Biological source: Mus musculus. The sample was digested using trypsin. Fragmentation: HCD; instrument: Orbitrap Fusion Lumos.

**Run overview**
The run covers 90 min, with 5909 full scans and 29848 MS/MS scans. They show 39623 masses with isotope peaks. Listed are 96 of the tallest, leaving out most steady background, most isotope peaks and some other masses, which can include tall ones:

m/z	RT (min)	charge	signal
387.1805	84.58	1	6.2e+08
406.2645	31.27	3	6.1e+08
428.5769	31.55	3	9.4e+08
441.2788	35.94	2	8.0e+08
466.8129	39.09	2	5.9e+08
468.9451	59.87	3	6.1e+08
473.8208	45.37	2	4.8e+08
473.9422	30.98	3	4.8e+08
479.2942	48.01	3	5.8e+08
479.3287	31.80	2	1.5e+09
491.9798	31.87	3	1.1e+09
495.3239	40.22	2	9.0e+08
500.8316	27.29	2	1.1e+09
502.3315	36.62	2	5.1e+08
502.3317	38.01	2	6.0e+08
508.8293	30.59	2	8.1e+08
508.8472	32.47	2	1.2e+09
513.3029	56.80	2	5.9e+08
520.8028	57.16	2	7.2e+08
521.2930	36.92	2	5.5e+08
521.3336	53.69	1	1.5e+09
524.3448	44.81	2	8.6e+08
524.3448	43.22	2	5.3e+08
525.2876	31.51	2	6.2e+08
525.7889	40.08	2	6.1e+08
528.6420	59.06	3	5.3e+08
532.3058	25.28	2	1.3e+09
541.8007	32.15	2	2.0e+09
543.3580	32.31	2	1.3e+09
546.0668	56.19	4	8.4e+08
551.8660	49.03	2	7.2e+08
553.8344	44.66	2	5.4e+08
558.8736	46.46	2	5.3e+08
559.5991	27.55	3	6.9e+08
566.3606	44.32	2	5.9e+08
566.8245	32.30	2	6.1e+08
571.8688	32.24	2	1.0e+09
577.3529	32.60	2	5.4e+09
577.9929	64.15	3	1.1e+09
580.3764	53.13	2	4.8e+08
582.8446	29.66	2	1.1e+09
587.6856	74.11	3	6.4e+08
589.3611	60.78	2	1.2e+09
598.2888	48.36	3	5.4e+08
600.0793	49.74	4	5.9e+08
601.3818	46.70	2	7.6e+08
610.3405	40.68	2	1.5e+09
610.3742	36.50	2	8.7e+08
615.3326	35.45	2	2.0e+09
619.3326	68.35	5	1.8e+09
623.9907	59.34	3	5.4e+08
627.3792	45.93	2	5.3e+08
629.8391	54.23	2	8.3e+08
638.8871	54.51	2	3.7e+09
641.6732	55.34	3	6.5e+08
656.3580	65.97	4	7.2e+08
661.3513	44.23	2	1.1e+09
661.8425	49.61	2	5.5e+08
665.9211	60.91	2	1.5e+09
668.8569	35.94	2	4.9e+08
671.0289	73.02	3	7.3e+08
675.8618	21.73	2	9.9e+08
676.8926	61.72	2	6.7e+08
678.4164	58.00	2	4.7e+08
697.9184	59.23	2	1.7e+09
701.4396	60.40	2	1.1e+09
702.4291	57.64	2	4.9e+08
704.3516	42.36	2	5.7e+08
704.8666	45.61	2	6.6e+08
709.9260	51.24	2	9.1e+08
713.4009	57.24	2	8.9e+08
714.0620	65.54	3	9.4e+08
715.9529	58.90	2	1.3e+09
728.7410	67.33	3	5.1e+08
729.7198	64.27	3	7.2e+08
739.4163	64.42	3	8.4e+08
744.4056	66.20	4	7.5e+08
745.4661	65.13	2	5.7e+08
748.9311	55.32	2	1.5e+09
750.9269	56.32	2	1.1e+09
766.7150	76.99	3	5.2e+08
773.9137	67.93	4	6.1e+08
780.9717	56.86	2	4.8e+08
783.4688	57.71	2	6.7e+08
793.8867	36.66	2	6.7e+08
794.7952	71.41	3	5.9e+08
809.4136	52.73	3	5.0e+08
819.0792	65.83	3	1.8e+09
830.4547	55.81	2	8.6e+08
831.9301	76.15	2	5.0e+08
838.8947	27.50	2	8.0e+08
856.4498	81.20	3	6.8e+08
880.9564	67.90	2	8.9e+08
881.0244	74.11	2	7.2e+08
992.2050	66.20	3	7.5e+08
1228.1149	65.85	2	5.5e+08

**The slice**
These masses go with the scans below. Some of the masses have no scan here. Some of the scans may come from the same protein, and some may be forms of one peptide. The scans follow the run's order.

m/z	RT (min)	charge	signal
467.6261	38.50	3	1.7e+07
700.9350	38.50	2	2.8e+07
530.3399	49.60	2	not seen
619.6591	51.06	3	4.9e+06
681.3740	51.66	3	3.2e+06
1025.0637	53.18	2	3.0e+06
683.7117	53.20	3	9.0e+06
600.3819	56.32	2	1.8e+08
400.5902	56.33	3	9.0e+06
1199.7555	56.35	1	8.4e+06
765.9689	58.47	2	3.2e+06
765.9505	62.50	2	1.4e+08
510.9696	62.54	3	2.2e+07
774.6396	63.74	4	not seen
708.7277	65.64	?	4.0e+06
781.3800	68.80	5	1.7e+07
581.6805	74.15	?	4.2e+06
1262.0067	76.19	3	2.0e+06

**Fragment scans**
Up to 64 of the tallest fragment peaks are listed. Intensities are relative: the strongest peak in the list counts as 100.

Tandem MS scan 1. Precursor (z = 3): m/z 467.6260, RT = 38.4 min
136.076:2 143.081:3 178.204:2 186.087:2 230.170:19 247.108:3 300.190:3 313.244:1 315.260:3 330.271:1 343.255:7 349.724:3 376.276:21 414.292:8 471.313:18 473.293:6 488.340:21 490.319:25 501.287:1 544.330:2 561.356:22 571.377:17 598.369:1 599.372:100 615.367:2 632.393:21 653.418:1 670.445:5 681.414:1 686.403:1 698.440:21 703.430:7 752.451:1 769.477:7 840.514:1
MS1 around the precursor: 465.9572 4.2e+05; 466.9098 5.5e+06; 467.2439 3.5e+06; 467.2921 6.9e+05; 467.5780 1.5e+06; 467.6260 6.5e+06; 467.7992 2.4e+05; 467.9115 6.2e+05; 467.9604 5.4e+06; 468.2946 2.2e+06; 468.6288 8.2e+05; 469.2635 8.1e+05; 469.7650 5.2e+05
Fragment assignments: {"y1": 376.276, "y2": 490.319, "y3": 561.356, "y4": 632.393, "y5": 703.430, "b1": 343.255, "b2": 414.292, "b3": 471.313, "b4": 599.372, "b5": 698.440, "b6": 769.477, "b7": 840.514, "y2-NH3": 473.293, "y3-NH3": 544.330, "y4-NH3": 615.367, "y5-NH3": 686.403, "b5-NH3": 681.414, "b6-NH3": 752.451, "a1": 315.260, "a4": 571.377, "a5": 670.445, "int AA": 143.081, "int GQ": 186.087, "cleaved tag": 230.170}
Proposed peptide: (+229.16)-IAGQVAAANK(+229.16)
Confidence: near certain, 99%
Protein: Small ribosomal subunit protein eS19 (Rps19, Q9CZX8)

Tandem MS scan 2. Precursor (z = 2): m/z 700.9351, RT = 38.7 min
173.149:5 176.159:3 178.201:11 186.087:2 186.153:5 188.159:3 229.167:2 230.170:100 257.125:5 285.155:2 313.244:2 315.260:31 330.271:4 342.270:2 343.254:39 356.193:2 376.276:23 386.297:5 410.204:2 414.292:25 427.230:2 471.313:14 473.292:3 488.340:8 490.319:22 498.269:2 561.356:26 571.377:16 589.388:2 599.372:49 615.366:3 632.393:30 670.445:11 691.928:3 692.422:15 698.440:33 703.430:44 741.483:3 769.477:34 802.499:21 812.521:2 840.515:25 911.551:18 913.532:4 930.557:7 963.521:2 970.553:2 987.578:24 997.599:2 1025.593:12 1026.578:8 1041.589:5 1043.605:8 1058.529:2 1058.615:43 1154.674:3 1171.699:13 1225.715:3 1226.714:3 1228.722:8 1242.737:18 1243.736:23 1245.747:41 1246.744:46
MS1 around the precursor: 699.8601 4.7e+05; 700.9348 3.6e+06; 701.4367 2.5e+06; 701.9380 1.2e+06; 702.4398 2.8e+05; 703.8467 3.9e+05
The same neutral mass as scan 1, in a different charge state and at about the same time. Recurring here: scan 1's b5, b6, b7, y1, y2, y3, y4 and y5.
Fragment assignments: {"y1": 376.276, "y2": 490.319, "y3": 561.356, "y4": 632.393, "y5": 703.430, "y6": 802.499, "y7": 930.557, "y8": 987.578, "y9": 1058.615, "b1": 343.254, "b2": 414.292, "b3": 471.313, "b4": 599.372, "b5": 698.440, "b6": 769.477, "b7": 840.515, "b8": 911.551, "b9": 1025.593, "y2-NH3": 473.292, "y4-NH3": 615.366, "y7-NH3": 913.532, "y8-NH3": 970.553, "y9-NH3": 1041.589, "a1": 315.260, "a2": 386.297, "a4": 571.377, "a5": 670.445, "a6": 741.483, "a7": 812.521, "a9": 997.599, "p-H2O²⁺": 691.928, "p-NH3²⁺": 692.422, "int GQ": 186.087, "int AGQ": 257.125, "int GQV": 285.155, "int AGQV": 356.193, "cleaved tag": 230.170}
Proposed peptide: (+229.16)-IAGQVAAANK(+229.16)
Confidence: near certain, 99%
Protein: Small ribosomal subunit protein eS19 (Rps19, Q9CZX8)

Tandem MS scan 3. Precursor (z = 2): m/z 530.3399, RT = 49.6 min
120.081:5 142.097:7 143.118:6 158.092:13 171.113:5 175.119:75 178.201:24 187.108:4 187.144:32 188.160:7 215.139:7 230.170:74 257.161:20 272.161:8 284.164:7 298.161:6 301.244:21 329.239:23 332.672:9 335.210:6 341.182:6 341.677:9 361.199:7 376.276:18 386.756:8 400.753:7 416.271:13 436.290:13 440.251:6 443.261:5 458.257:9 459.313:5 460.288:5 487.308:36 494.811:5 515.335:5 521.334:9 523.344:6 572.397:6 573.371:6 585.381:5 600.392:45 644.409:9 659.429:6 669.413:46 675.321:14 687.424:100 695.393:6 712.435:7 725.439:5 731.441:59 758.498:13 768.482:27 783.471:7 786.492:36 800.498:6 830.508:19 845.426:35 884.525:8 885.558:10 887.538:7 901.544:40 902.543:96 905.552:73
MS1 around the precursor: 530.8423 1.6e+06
Fragment assignments: {"y1": 175.119, "y4": 460.288, "y5": 573.371, "y6": 644.409, "y7": 731.441, "b1": 329.239, "b2": 416.271, "b3": 487.308, "b4": 600.392, "b5": 687.424, "b6": 786.492, "b7": 885.558, "y1-NH3": 158.092, "y2-NH3": 257.161, "y4-NH3": 443.261, "b5-H2O": 669.413, "b6-H2O": 768.482, "a1": 301.244, "a3": 459.313, "a4": 572.397, "a5": 659.429, "a6": 758.498, "p-H2O²⁺": 521.334, "int SV": 187.108, "int SAL": 272.161, "cleaved tag": 230.170}
Proposed peptide: (+229.16)-VSALSVVR
Confidence: near certain, 99%
Protein: Electrogenic aspartate/glutamate antiporter SLC25A13, mitochondrial (Slc25a13, Q9QXX4)

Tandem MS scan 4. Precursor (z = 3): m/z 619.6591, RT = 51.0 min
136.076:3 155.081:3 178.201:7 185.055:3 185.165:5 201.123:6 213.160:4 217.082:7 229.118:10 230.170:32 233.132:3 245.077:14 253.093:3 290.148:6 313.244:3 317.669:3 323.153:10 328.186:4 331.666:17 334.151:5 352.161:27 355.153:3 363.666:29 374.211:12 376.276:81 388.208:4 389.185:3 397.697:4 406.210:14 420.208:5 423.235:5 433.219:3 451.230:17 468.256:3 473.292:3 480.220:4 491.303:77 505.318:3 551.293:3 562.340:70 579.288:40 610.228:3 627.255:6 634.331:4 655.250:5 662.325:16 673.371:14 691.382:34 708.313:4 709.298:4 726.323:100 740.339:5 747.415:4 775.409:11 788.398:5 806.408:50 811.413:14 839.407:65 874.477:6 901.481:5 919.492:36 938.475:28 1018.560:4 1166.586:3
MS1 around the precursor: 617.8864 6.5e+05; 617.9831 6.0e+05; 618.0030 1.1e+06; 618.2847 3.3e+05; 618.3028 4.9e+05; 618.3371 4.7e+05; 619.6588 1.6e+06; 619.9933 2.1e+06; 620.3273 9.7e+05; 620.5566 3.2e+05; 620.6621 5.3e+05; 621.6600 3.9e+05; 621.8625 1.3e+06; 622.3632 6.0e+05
Fragment assignments: {"y1": 376.276, "y2": 491.303, "y3": 562.340, "y4": 691.382, "y5": 806.408, "y6": 919.492, "y7": 1018.560, "b3": 352.161, "b4": 451.230, "b5": 579.288, "b5²⁺": 290.148, "b6": 726.323, "b6²⁺": 363.666, "b7": 839.407, "b7²⁺": 420.208, "b8": 938.475, "b10": 1166.586, "y2-H2O": 473.292, "y4-H2O": 673.371, "y5-H2O": 788.398, "y6-H2O": 901.481, "b3-H2O": 334.151, "b4-H2O": 433.219, "b6-CH4SO": 662.325, "b6-H2O": 708.313, "b6-NH3": 709.298, "b6-NH3²⁺": 355.153, "b7-CH4SO": 775.409, "b8-CH4SO": 874.477, "a4": 423.235, "a5": 551.293, "a7": 811.413, "int IV-CO": 185.165, "int LD-CO": 201.123, "int IV": 213.160, "int DE-CO": 217.082, "int LD": 229.118, "int DE": 245.077, "int DH": 253.093, "int VLD": 328.186, "int QM(+15.99)I": 389.185, "int DHVQ": 480.220, "cleaved tag": 230.170}
Proposed peptide: VDHVQM(+15.99)IVLDEADK(+229.16)
Confidence: near certain, 99%
Protein: Probable ATP-dependent RNA helicase DDX6 (Ddx6, P54823)

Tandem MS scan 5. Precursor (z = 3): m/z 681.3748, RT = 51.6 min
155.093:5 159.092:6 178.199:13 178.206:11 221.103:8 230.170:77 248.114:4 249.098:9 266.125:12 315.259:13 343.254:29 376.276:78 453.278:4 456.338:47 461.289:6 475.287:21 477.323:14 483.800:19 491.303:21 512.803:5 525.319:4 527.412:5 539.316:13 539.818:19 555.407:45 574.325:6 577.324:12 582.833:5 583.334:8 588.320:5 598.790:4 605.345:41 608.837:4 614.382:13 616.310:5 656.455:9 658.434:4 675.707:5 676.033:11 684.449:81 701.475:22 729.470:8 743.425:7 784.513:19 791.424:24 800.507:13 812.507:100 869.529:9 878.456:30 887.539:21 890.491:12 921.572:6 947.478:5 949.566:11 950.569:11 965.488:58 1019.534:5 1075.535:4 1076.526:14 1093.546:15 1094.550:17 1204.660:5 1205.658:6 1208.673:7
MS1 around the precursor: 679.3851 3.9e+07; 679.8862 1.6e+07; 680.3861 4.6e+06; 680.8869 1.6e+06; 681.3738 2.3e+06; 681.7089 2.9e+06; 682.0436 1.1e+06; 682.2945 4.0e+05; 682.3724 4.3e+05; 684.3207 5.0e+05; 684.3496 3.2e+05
Fragment assignments: {"y1": 376.276, "y2": 491.303, "y3": 605.345, "y4": 791.424, "y5": 878.456, "y6": 965.488, "y7": 1093.546, "b1": 343.254, "b2": 456.338, "b3": 555.407, "b4": 684.449, "b5": 812.507, "b6": 949.566, "b6²⁺": 475.287, "b7²⁺": 539.316, "b8²⁺": 582.833, "y3-NH3": 588.320, "y6-H2O": 947.478, "y7-H2O": 1075.535, "y7-NH3": 1076.526, "a1": 315.259, "a3": 527.412, "a4": 656.455, "a5": 784.513, "a6": 921.572, "int QH": 266.125, "immonium W": 159.092, "cleaved tag": 230.170, "b6 isotope": 950.569, "y7 isotope": 1094.550}
Proposed peptide: (+229.16)-ILVEQHQSSWNDK(+229.16)
Confidence: near certain, 99%
Protein: Peroxisomal biogenesis factor 3 (Pex3, Q9QXY9)

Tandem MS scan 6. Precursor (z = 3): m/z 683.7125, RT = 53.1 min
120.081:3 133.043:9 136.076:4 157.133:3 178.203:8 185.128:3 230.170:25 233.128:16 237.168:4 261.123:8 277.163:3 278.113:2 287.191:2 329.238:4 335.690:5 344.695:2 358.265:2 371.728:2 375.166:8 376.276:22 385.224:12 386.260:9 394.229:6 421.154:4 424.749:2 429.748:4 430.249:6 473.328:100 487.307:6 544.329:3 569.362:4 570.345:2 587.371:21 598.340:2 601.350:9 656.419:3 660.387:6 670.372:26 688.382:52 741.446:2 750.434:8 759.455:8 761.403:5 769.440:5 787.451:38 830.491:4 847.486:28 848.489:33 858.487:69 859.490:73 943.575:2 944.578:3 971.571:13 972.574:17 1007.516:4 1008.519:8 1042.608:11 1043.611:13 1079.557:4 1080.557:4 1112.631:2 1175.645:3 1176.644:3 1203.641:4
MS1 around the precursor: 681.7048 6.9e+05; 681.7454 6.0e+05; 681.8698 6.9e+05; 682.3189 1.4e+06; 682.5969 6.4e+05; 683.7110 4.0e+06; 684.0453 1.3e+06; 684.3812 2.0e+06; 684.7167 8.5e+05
Fragment assignments: {"y1": 376.276, "y2": 473.328, "y2²⁺": 237.168, "y3": 587.371, "y4": 750.434, "y5": 847.486, "y6": 1007.516, "b1": 287.191, "b2": 386.260, "b3": 487.307, "b4": 544.329, "b5": 601.350, "b6": 688.382, "b7": 787.451, "b8": 858.487, "b9": 971.571, "b10": 1042.608, "y3-H2O": 569.362, "y3-NH3": 570.345, "b6-H2O": 670.372, "b7-H2O": 769.440, "a2": 358.265, "a6": 660.387, "a7": 759.455, "a8": 830.491, "a9": 943.575, "int AI-CO": 157.133, "int AI": 185.128, "int PY-CO": 233.128, "int PY": 261.123, "int YN": 278.113, "int PYN": 375.166, "int C(+57.02)PY": 421.154, "immonium C(cam)": 133.043, "immonium Y": 136.076, "cleaved tag": 230.170, "b8 isotope": 859.490, "b10 isotope": 1043.611}
Proposed peptide: (+229.16)-GVTGGSVAIAC(+57.02)PYNPK(+229.16)
Confidence: near certain, 99%
Protein: Polymeric immunoglobulin receptor (Pigr, O70570)

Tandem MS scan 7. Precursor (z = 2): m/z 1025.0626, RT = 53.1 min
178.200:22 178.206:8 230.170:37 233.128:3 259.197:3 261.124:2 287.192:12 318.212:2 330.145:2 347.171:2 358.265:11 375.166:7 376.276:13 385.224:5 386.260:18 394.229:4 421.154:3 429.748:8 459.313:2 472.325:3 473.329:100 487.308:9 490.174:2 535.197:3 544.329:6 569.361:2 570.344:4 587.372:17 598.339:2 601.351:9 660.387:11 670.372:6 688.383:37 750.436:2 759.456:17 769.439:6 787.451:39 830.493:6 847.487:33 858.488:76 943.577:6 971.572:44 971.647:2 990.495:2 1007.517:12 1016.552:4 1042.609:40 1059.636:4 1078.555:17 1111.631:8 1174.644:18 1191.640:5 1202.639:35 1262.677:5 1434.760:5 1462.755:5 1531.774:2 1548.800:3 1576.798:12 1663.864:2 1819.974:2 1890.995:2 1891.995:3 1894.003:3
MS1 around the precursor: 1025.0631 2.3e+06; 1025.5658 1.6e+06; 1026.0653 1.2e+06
Same neutral mass as scan 6, in a different charge state and at about the same time. Recurring here: scan 6's b9, b10, y1, y2, y3, y4, y5 and y6.
Fragment assignments: {"y1": 376.276, "y2": 473.329, "y3": 587.372, "y4": 750.436, "y5": 847.487, "y6": 1007.517, "y7": 1078.555, "y8": 1191.640, "y9": 1262.677, "y14": 1663.864, "b1": 287.192, "b2": 386.260, "b3": 487.308, "b4": 544.329, "b5": 601.351, "b6": 688.383, "b7": 787.451, "b8": 858.488, "b9": 971.572, "b10": 1042.609, "b11": 1202.639, "b13": 1462.755, "b14": 1576.798, "y3-H2O": 569.361, "y3-NH3": 570.344, "y6-NH3": 990.495, "b6-H2O": 670.372, "b7-H2O": 769.439, "a1": 259.197, "a2": 358.265, "a3": 459.313, "a6": 660.387, "a7": 759.456, "a8": 830.493, "a9": 943.577, "a11": 1174.644, "a13": 1434.760, "a14": 1548.800, "p-NH3²⁺": 1016.552, "int PY-CO": 233.128, "int PY": 261.124, "int PYN": 375.166, "int C(+57.02)PY": 421.154, "int C(+57.02)PYN": 535.197, "cleaved tag": 230.170}
Proposed peptide: (+229.16)-GVTGGSVAIAC(+57.02)PYNPK(+229.16)
Confidence: near certain, 99%
Protein: Polymeric immunoglobulin receptor (Pigr, O70570)

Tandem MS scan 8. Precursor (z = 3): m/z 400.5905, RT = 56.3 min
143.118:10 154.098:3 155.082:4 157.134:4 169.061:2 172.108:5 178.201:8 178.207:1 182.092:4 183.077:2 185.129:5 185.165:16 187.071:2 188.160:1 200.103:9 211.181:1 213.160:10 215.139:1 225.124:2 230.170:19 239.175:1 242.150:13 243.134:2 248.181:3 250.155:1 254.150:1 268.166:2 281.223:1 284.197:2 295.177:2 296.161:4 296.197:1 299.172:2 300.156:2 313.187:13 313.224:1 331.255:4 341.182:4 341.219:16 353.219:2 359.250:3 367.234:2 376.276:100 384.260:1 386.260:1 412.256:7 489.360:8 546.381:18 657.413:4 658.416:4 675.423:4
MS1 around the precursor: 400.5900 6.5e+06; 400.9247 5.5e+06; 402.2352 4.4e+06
Fragment assignments: {"y1": 376.276, "y2": 489.360, "y3": 546.381, "y4": 675.423, "b2": 213.160, "b3": 341.219, "b4": 412.256, "y1-NH3": 359.250, "y4-H2O": 657.413, "a2": 185.165, "a3": 313.224, "a4": 384.260, "int AL-CO": 157.134, "int EG-H2O": 169.061, "int QA-CO": 172.108, "int AL": 185.129, "int EG": 187.071, "int QA": 200.103, "int LE-CO": 215.139, "int LE-H2O": 225.124, "int LQ": 242.150, "int LE": 243.134, "int LEG": 300.156, "int LQA": 313.187, "cleaved tag": 230.170}
Proposed peptide: VLQALEGLK(+229.16)
Confidence: near certain, 99%
Protein: Small ribosomal subunit protein eS19 (Rps19, Q9CZX8)

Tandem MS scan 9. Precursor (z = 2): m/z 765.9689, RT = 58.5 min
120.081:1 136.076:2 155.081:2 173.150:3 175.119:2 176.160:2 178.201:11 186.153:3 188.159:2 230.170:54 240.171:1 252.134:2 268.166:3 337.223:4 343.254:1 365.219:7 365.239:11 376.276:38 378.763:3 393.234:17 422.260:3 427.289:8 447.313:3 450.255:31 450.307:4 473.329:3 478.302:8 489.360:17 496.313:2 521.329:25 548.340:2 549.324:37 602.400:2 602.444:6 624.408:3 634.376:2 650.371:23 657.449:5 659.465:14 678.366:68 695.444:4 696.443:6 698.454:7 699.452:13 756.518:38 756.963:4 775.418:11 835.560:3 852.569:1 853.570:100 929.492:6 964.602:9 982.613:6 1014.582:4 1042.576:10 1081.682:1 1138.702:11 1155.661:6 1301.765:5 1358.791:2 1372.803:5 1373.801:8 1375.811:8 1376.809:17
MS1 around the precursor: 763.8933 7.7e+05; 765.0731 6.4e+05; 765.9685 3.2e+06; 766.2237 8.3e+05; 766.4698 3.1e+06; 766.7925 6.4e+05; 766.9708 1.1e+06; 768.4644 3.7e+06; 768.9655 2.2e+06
Fragment assignments: {"y1": 376.276, "y2": 489.360, "y3": 602.444, "y4": 659.465, "y5": 756.518, "y5²⁺": 378.763, "y6": 853.570, "y6²⁺": 427.289, "y7": 982.613, "y8": 1081.682, "y9": 1138.702, "b1": 393.234, "b2": 450.255, "b3": 549.324, "b4": 678.366, "b5": 775.418, "b7": 929.492, "b8": 1042.576, "b9": 1155.661, "y7-H2O": 964.602, "a1": 365.239, "a2": 422.260, "a3": 521.329, "a4": 650.371, "a8": 1014.582, "p-H2O²⁺": 756.963, "int PG": 155.081, "int PPG": 252.134, "int PGL": 268.166, "int PPGL": 365.219, "int PPGLI": 478.302, "immonium Y": 136.076, "cleaved tag": 230.170}
Proposed peptide: (+229.16)-YGVEPPGLIK(+229.16)
Confidence: near certain, 99%
Protein: Growth arrest-specific protein 2 (Gas2, P11862)

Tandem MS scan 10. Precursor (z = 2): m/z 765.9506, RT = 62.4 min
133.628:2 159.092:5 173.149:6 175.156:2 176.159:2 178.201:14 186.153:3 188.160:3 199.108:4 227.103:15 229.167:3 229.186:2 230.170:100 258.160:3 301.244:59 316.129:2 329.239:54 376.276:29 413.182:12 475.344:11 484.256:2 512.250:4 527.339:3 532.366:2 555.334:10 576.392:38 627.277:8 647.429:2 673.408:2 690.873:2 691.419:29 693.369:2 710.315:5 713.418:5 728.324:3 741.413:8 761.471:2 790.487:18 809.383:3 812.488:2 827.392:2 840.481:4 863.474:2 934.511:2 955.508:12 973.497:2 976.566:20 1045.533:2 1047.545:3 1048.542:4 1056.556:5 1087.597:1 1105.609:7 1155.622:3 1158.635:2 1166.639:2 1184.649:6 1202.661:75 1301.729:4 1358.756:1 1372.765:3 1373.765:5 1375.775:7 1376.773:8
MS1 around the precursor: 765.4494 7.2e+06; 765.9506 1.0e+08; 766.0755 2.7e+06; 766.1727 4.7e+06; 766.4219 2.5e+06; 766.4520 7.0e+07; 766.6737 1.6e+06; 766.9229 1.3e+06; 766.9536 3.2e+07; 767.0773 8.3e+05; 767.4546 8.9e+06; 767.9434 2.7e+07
Fragment assignments: {"y1": 376.276, "y2": 475.344, "y3": 576.392, "y4": 691.419, "y5": 790.487, "y6": 976.566, "y7": 1105.609, "y8": 1202.661, "b1": 329.239, "b3": 555.334, "b4": 741.413, "b5": 840.481, "b6": 955.508, "b7": 1056.556, "b8": 1155.622, "y4-H2O": 673.408, "y7-H2O": 1087.597, "y8-H2O": 1184.649, "a1": 301.244, "a3": 527.339, "a4": 713.418, "a5": 812.488, "int PE-CO": 199.108, "int PE": 227.103, "int EW": 316.129, "int PEW": 413.182, "int PEWV": 512.250, "int PEWVD": 627.277, "int PEWVDT": 728.324, "immonium W": 159.092, "cleaved tag": 230.170}
Proposed peptide: (+229.16)-VPEWVDTVK(+229.16)
Confidence: near certain, 99%
Protein: Small ribosomal subunit protein eS19 (Rps19, Q9CZX8)

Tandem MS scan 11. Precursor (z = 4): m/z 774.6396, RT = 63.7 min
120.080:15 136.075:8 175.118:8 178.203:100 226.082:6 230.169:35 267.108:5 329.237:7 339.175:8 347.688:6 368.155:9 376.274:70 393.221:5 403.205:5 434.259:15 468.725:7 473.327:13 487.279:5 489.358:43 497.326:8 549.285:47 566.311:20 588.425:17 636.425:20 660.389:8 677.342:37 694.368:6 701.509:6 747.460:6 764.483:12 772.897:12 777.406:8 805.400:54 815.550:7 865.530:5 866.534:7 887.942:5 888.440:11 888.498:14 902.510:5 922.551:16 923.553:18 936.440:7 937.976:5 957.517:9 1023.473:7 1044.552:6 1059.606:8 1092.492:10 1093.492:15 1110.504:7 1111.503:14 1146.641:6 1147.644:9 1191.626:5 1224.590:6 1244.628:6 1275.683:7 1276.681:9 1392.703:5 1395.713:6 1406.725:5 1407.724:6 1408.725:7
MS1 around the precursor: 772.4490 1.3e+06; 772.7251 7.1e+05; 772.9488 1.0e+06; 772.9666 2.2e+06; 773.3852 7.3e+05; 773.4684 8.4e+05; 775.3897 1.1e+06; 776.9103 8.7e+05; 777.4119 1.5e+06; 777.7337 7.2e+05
Fragment assignments: {"y1": 376.274, "y2": 489.358, "y3": 636.425, "y4": 764.483, "y5": 865.530, "y6": 922.551, "y7": 1059.606, "y8": 1146.641, "y9": 1275.683, "y10": 1406.725, "b2": 434.259, "b3": 549.285, "b4": 677.342, "b5": 805.400, "b6": 936.440, "b7": 1023.473, "b8": 1110.504, "y4-NH3": 747.460, "b8-H2O": 1092.492, "a5": 777.406, "int EH": 267.108, "int TEH": 368.155, "immonium F": 120.080, "cleaved tag": 230.169, "y6 isotope": 923.553, "y9 isotope": 1276.681, "y10 isotope": 1407.724, "y10 2nd isotope": 1408.725}
Proposed peptide: (+229.16)-GFDQQMSSLVTEHMESHGTQFLK(+229.16)
Confidence: near certain, 99%
Protein: Thioredoxin reductase 2, mitochondrial (Txnrd2, Q9JLT4)

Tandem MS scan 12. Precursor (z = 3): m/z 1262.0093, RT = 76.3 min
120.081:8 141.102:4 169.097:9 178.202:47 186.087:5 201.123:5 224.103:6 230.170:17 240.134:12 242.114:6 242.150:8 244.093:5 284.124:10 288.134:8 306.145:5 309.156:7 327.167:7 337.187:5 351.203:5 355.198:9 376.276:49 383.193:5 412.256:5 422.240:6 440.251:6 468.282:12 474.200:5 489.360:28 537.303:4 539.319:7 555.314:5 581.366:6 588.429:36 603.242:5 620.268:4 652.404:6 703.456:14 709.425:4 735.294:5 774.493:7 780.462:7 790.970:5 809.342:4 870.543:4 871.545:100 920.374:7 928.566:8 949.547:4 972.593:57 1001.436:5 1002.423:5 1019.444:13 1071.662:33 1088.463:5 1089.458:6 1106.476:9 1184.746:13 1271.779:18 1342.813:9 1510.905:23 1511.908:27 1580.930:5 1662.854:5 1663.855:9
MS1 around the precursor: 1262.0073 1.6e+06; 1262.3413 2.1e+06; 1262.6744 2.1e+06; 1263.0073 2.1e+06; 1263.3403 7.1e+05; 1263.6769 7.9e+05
Fragment assignments: {"y1": 376.276, "y2": 489.360, "y3": 588.429, "y4": 703.456, "y5": 774.493, "y6": 871.545, "y7": 972.593, "y8": 1071.662, "y9": 1184.746, "y10": 1271.779, "y11": 1342.813, "y13": 1510.905, "b3": 306.145, "b6": 620.268, "b7": 735.294, "b9": 920.374, "b10": 1019.444, "b11": 1106.476, "b3-H2O": 288.134, "b5-NH3": 474.200, "b6-NH3": 603.242, "b10-H2O": 1001.436, "b10-NH3": 1002.423, "b11-H2O": 1088.463, "b11-NH3": 1089.458, "int PA-CO": 141.102, "int PA": 169.097, "int AN": 186.087, "int SL": 201.123, "int SPG-H2O": 224.103, "int PAA": 240.134, "int SPG": 242.114, "int LAG": 242.150, "int NE": 244.093, "int PAD": 284.124, "int PAAS": 327.167, "int PGSL": 355.198, "int PADV": 383.193, "int PAASL": 440.251, "int PGSLL": 468.282, "int PAASLV": 539.319, "int PGSLLL": 581.366, "immonium F": 120.081, "cleaved tag": 230.170, "y13 isotope": 1511.908}
Proposed peptide: ASFANEDGQVSPGSLLLAGAIAGM(+15.99)PAASLVTPADVIK(+229.16)
Confidence: toss-up, 60%
Other contenders: ASFANEDGQVSP(+15.99)GSLLLAGAIAGMPAASLVTPADVIK(+229.16), toss-up, 40%
Same sequence; the site is what is uncertain.
Protein: Electrogenic aspartate/glutamate antiporter SLC25A13, mitochondrial (Slc25a13, Q9QXX4)

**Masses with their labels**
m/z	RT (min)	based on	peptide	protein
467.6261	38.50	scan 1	(+229.16)-IAGQVAAANK(+229.16)	Rps19
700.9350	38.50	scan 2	(+229.16)-IAGQVAAANK(+229.16)	Rps19
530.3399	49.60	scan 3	(+229.16)-VSALSVVR	Slc25a13
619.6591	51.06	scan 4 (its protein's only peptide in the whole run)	VDHVQM(+15.99)IVLDEADK(+229.16)	Ddx6 (rests on one peptide)
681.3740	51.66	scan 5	(+229.16)-ILVEQHQSSWNDK(+229.16)	Pex3
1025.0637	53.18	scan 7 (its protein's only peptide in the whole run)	(+229.16)-GVTGGSVAIAC(+57.02)PYNPK(+229.16)	Pigr (rests on one peptide)
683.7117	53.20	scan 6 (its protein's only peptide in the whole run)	(+229.16)-GVTGGSVAIAC(+57.02)PYNPK(+229.16)	Pigr (rests on one peptide)
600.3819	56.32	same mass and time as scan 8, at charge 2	VLQALEGLK(+229.16)	Rps19
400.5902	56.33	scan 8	VLQALEGLK(+229.16)	Rps19
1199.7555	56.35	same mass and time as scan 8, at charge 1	VLQALEGLK(+229.16)	Rps19
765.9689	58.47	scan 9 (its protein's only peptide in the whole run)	(+229.16)-YGVEPPGLIK(+229.16)	Gas2 (rests on one peptide)
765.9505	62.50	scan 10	(+229.16)-VPEWVDTVK(+229.16)	Rps19
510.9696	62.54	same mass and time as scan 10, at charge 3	(+229.16)-VPEWVDTVK(+229.16)	Rps19
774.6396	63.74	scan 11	(+229.16)-GFDQQMSSLVTEHMESHGTQFLK(+229.16)	Txnrd2
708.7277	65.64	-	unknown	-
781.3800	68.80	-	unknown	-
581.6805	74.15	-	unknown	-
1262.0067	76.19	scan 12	ASFANEDGQVSPGSLLLAGAIAGM(+15.99)PAASLVTPADVIK(+229.16) (site uncertain)	Slc25a13

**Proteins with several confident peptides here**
- Scans 1, 2, 8 and 10: 3 peptides of Small ribosomal subunit protein eS19 (Rps19, Q9CZX8). These scans cover residues 30-38, 103-111 and 134-143 of its 145 residues.
- Scans 3 and 12: 2 peptides of Electrogenic aspartate/glutamate antiporter SLC25A13, mitochondrial (Slc25a13, Q9QXX4). These scans cover residues 469-476 and 510-546 of its 676 residues.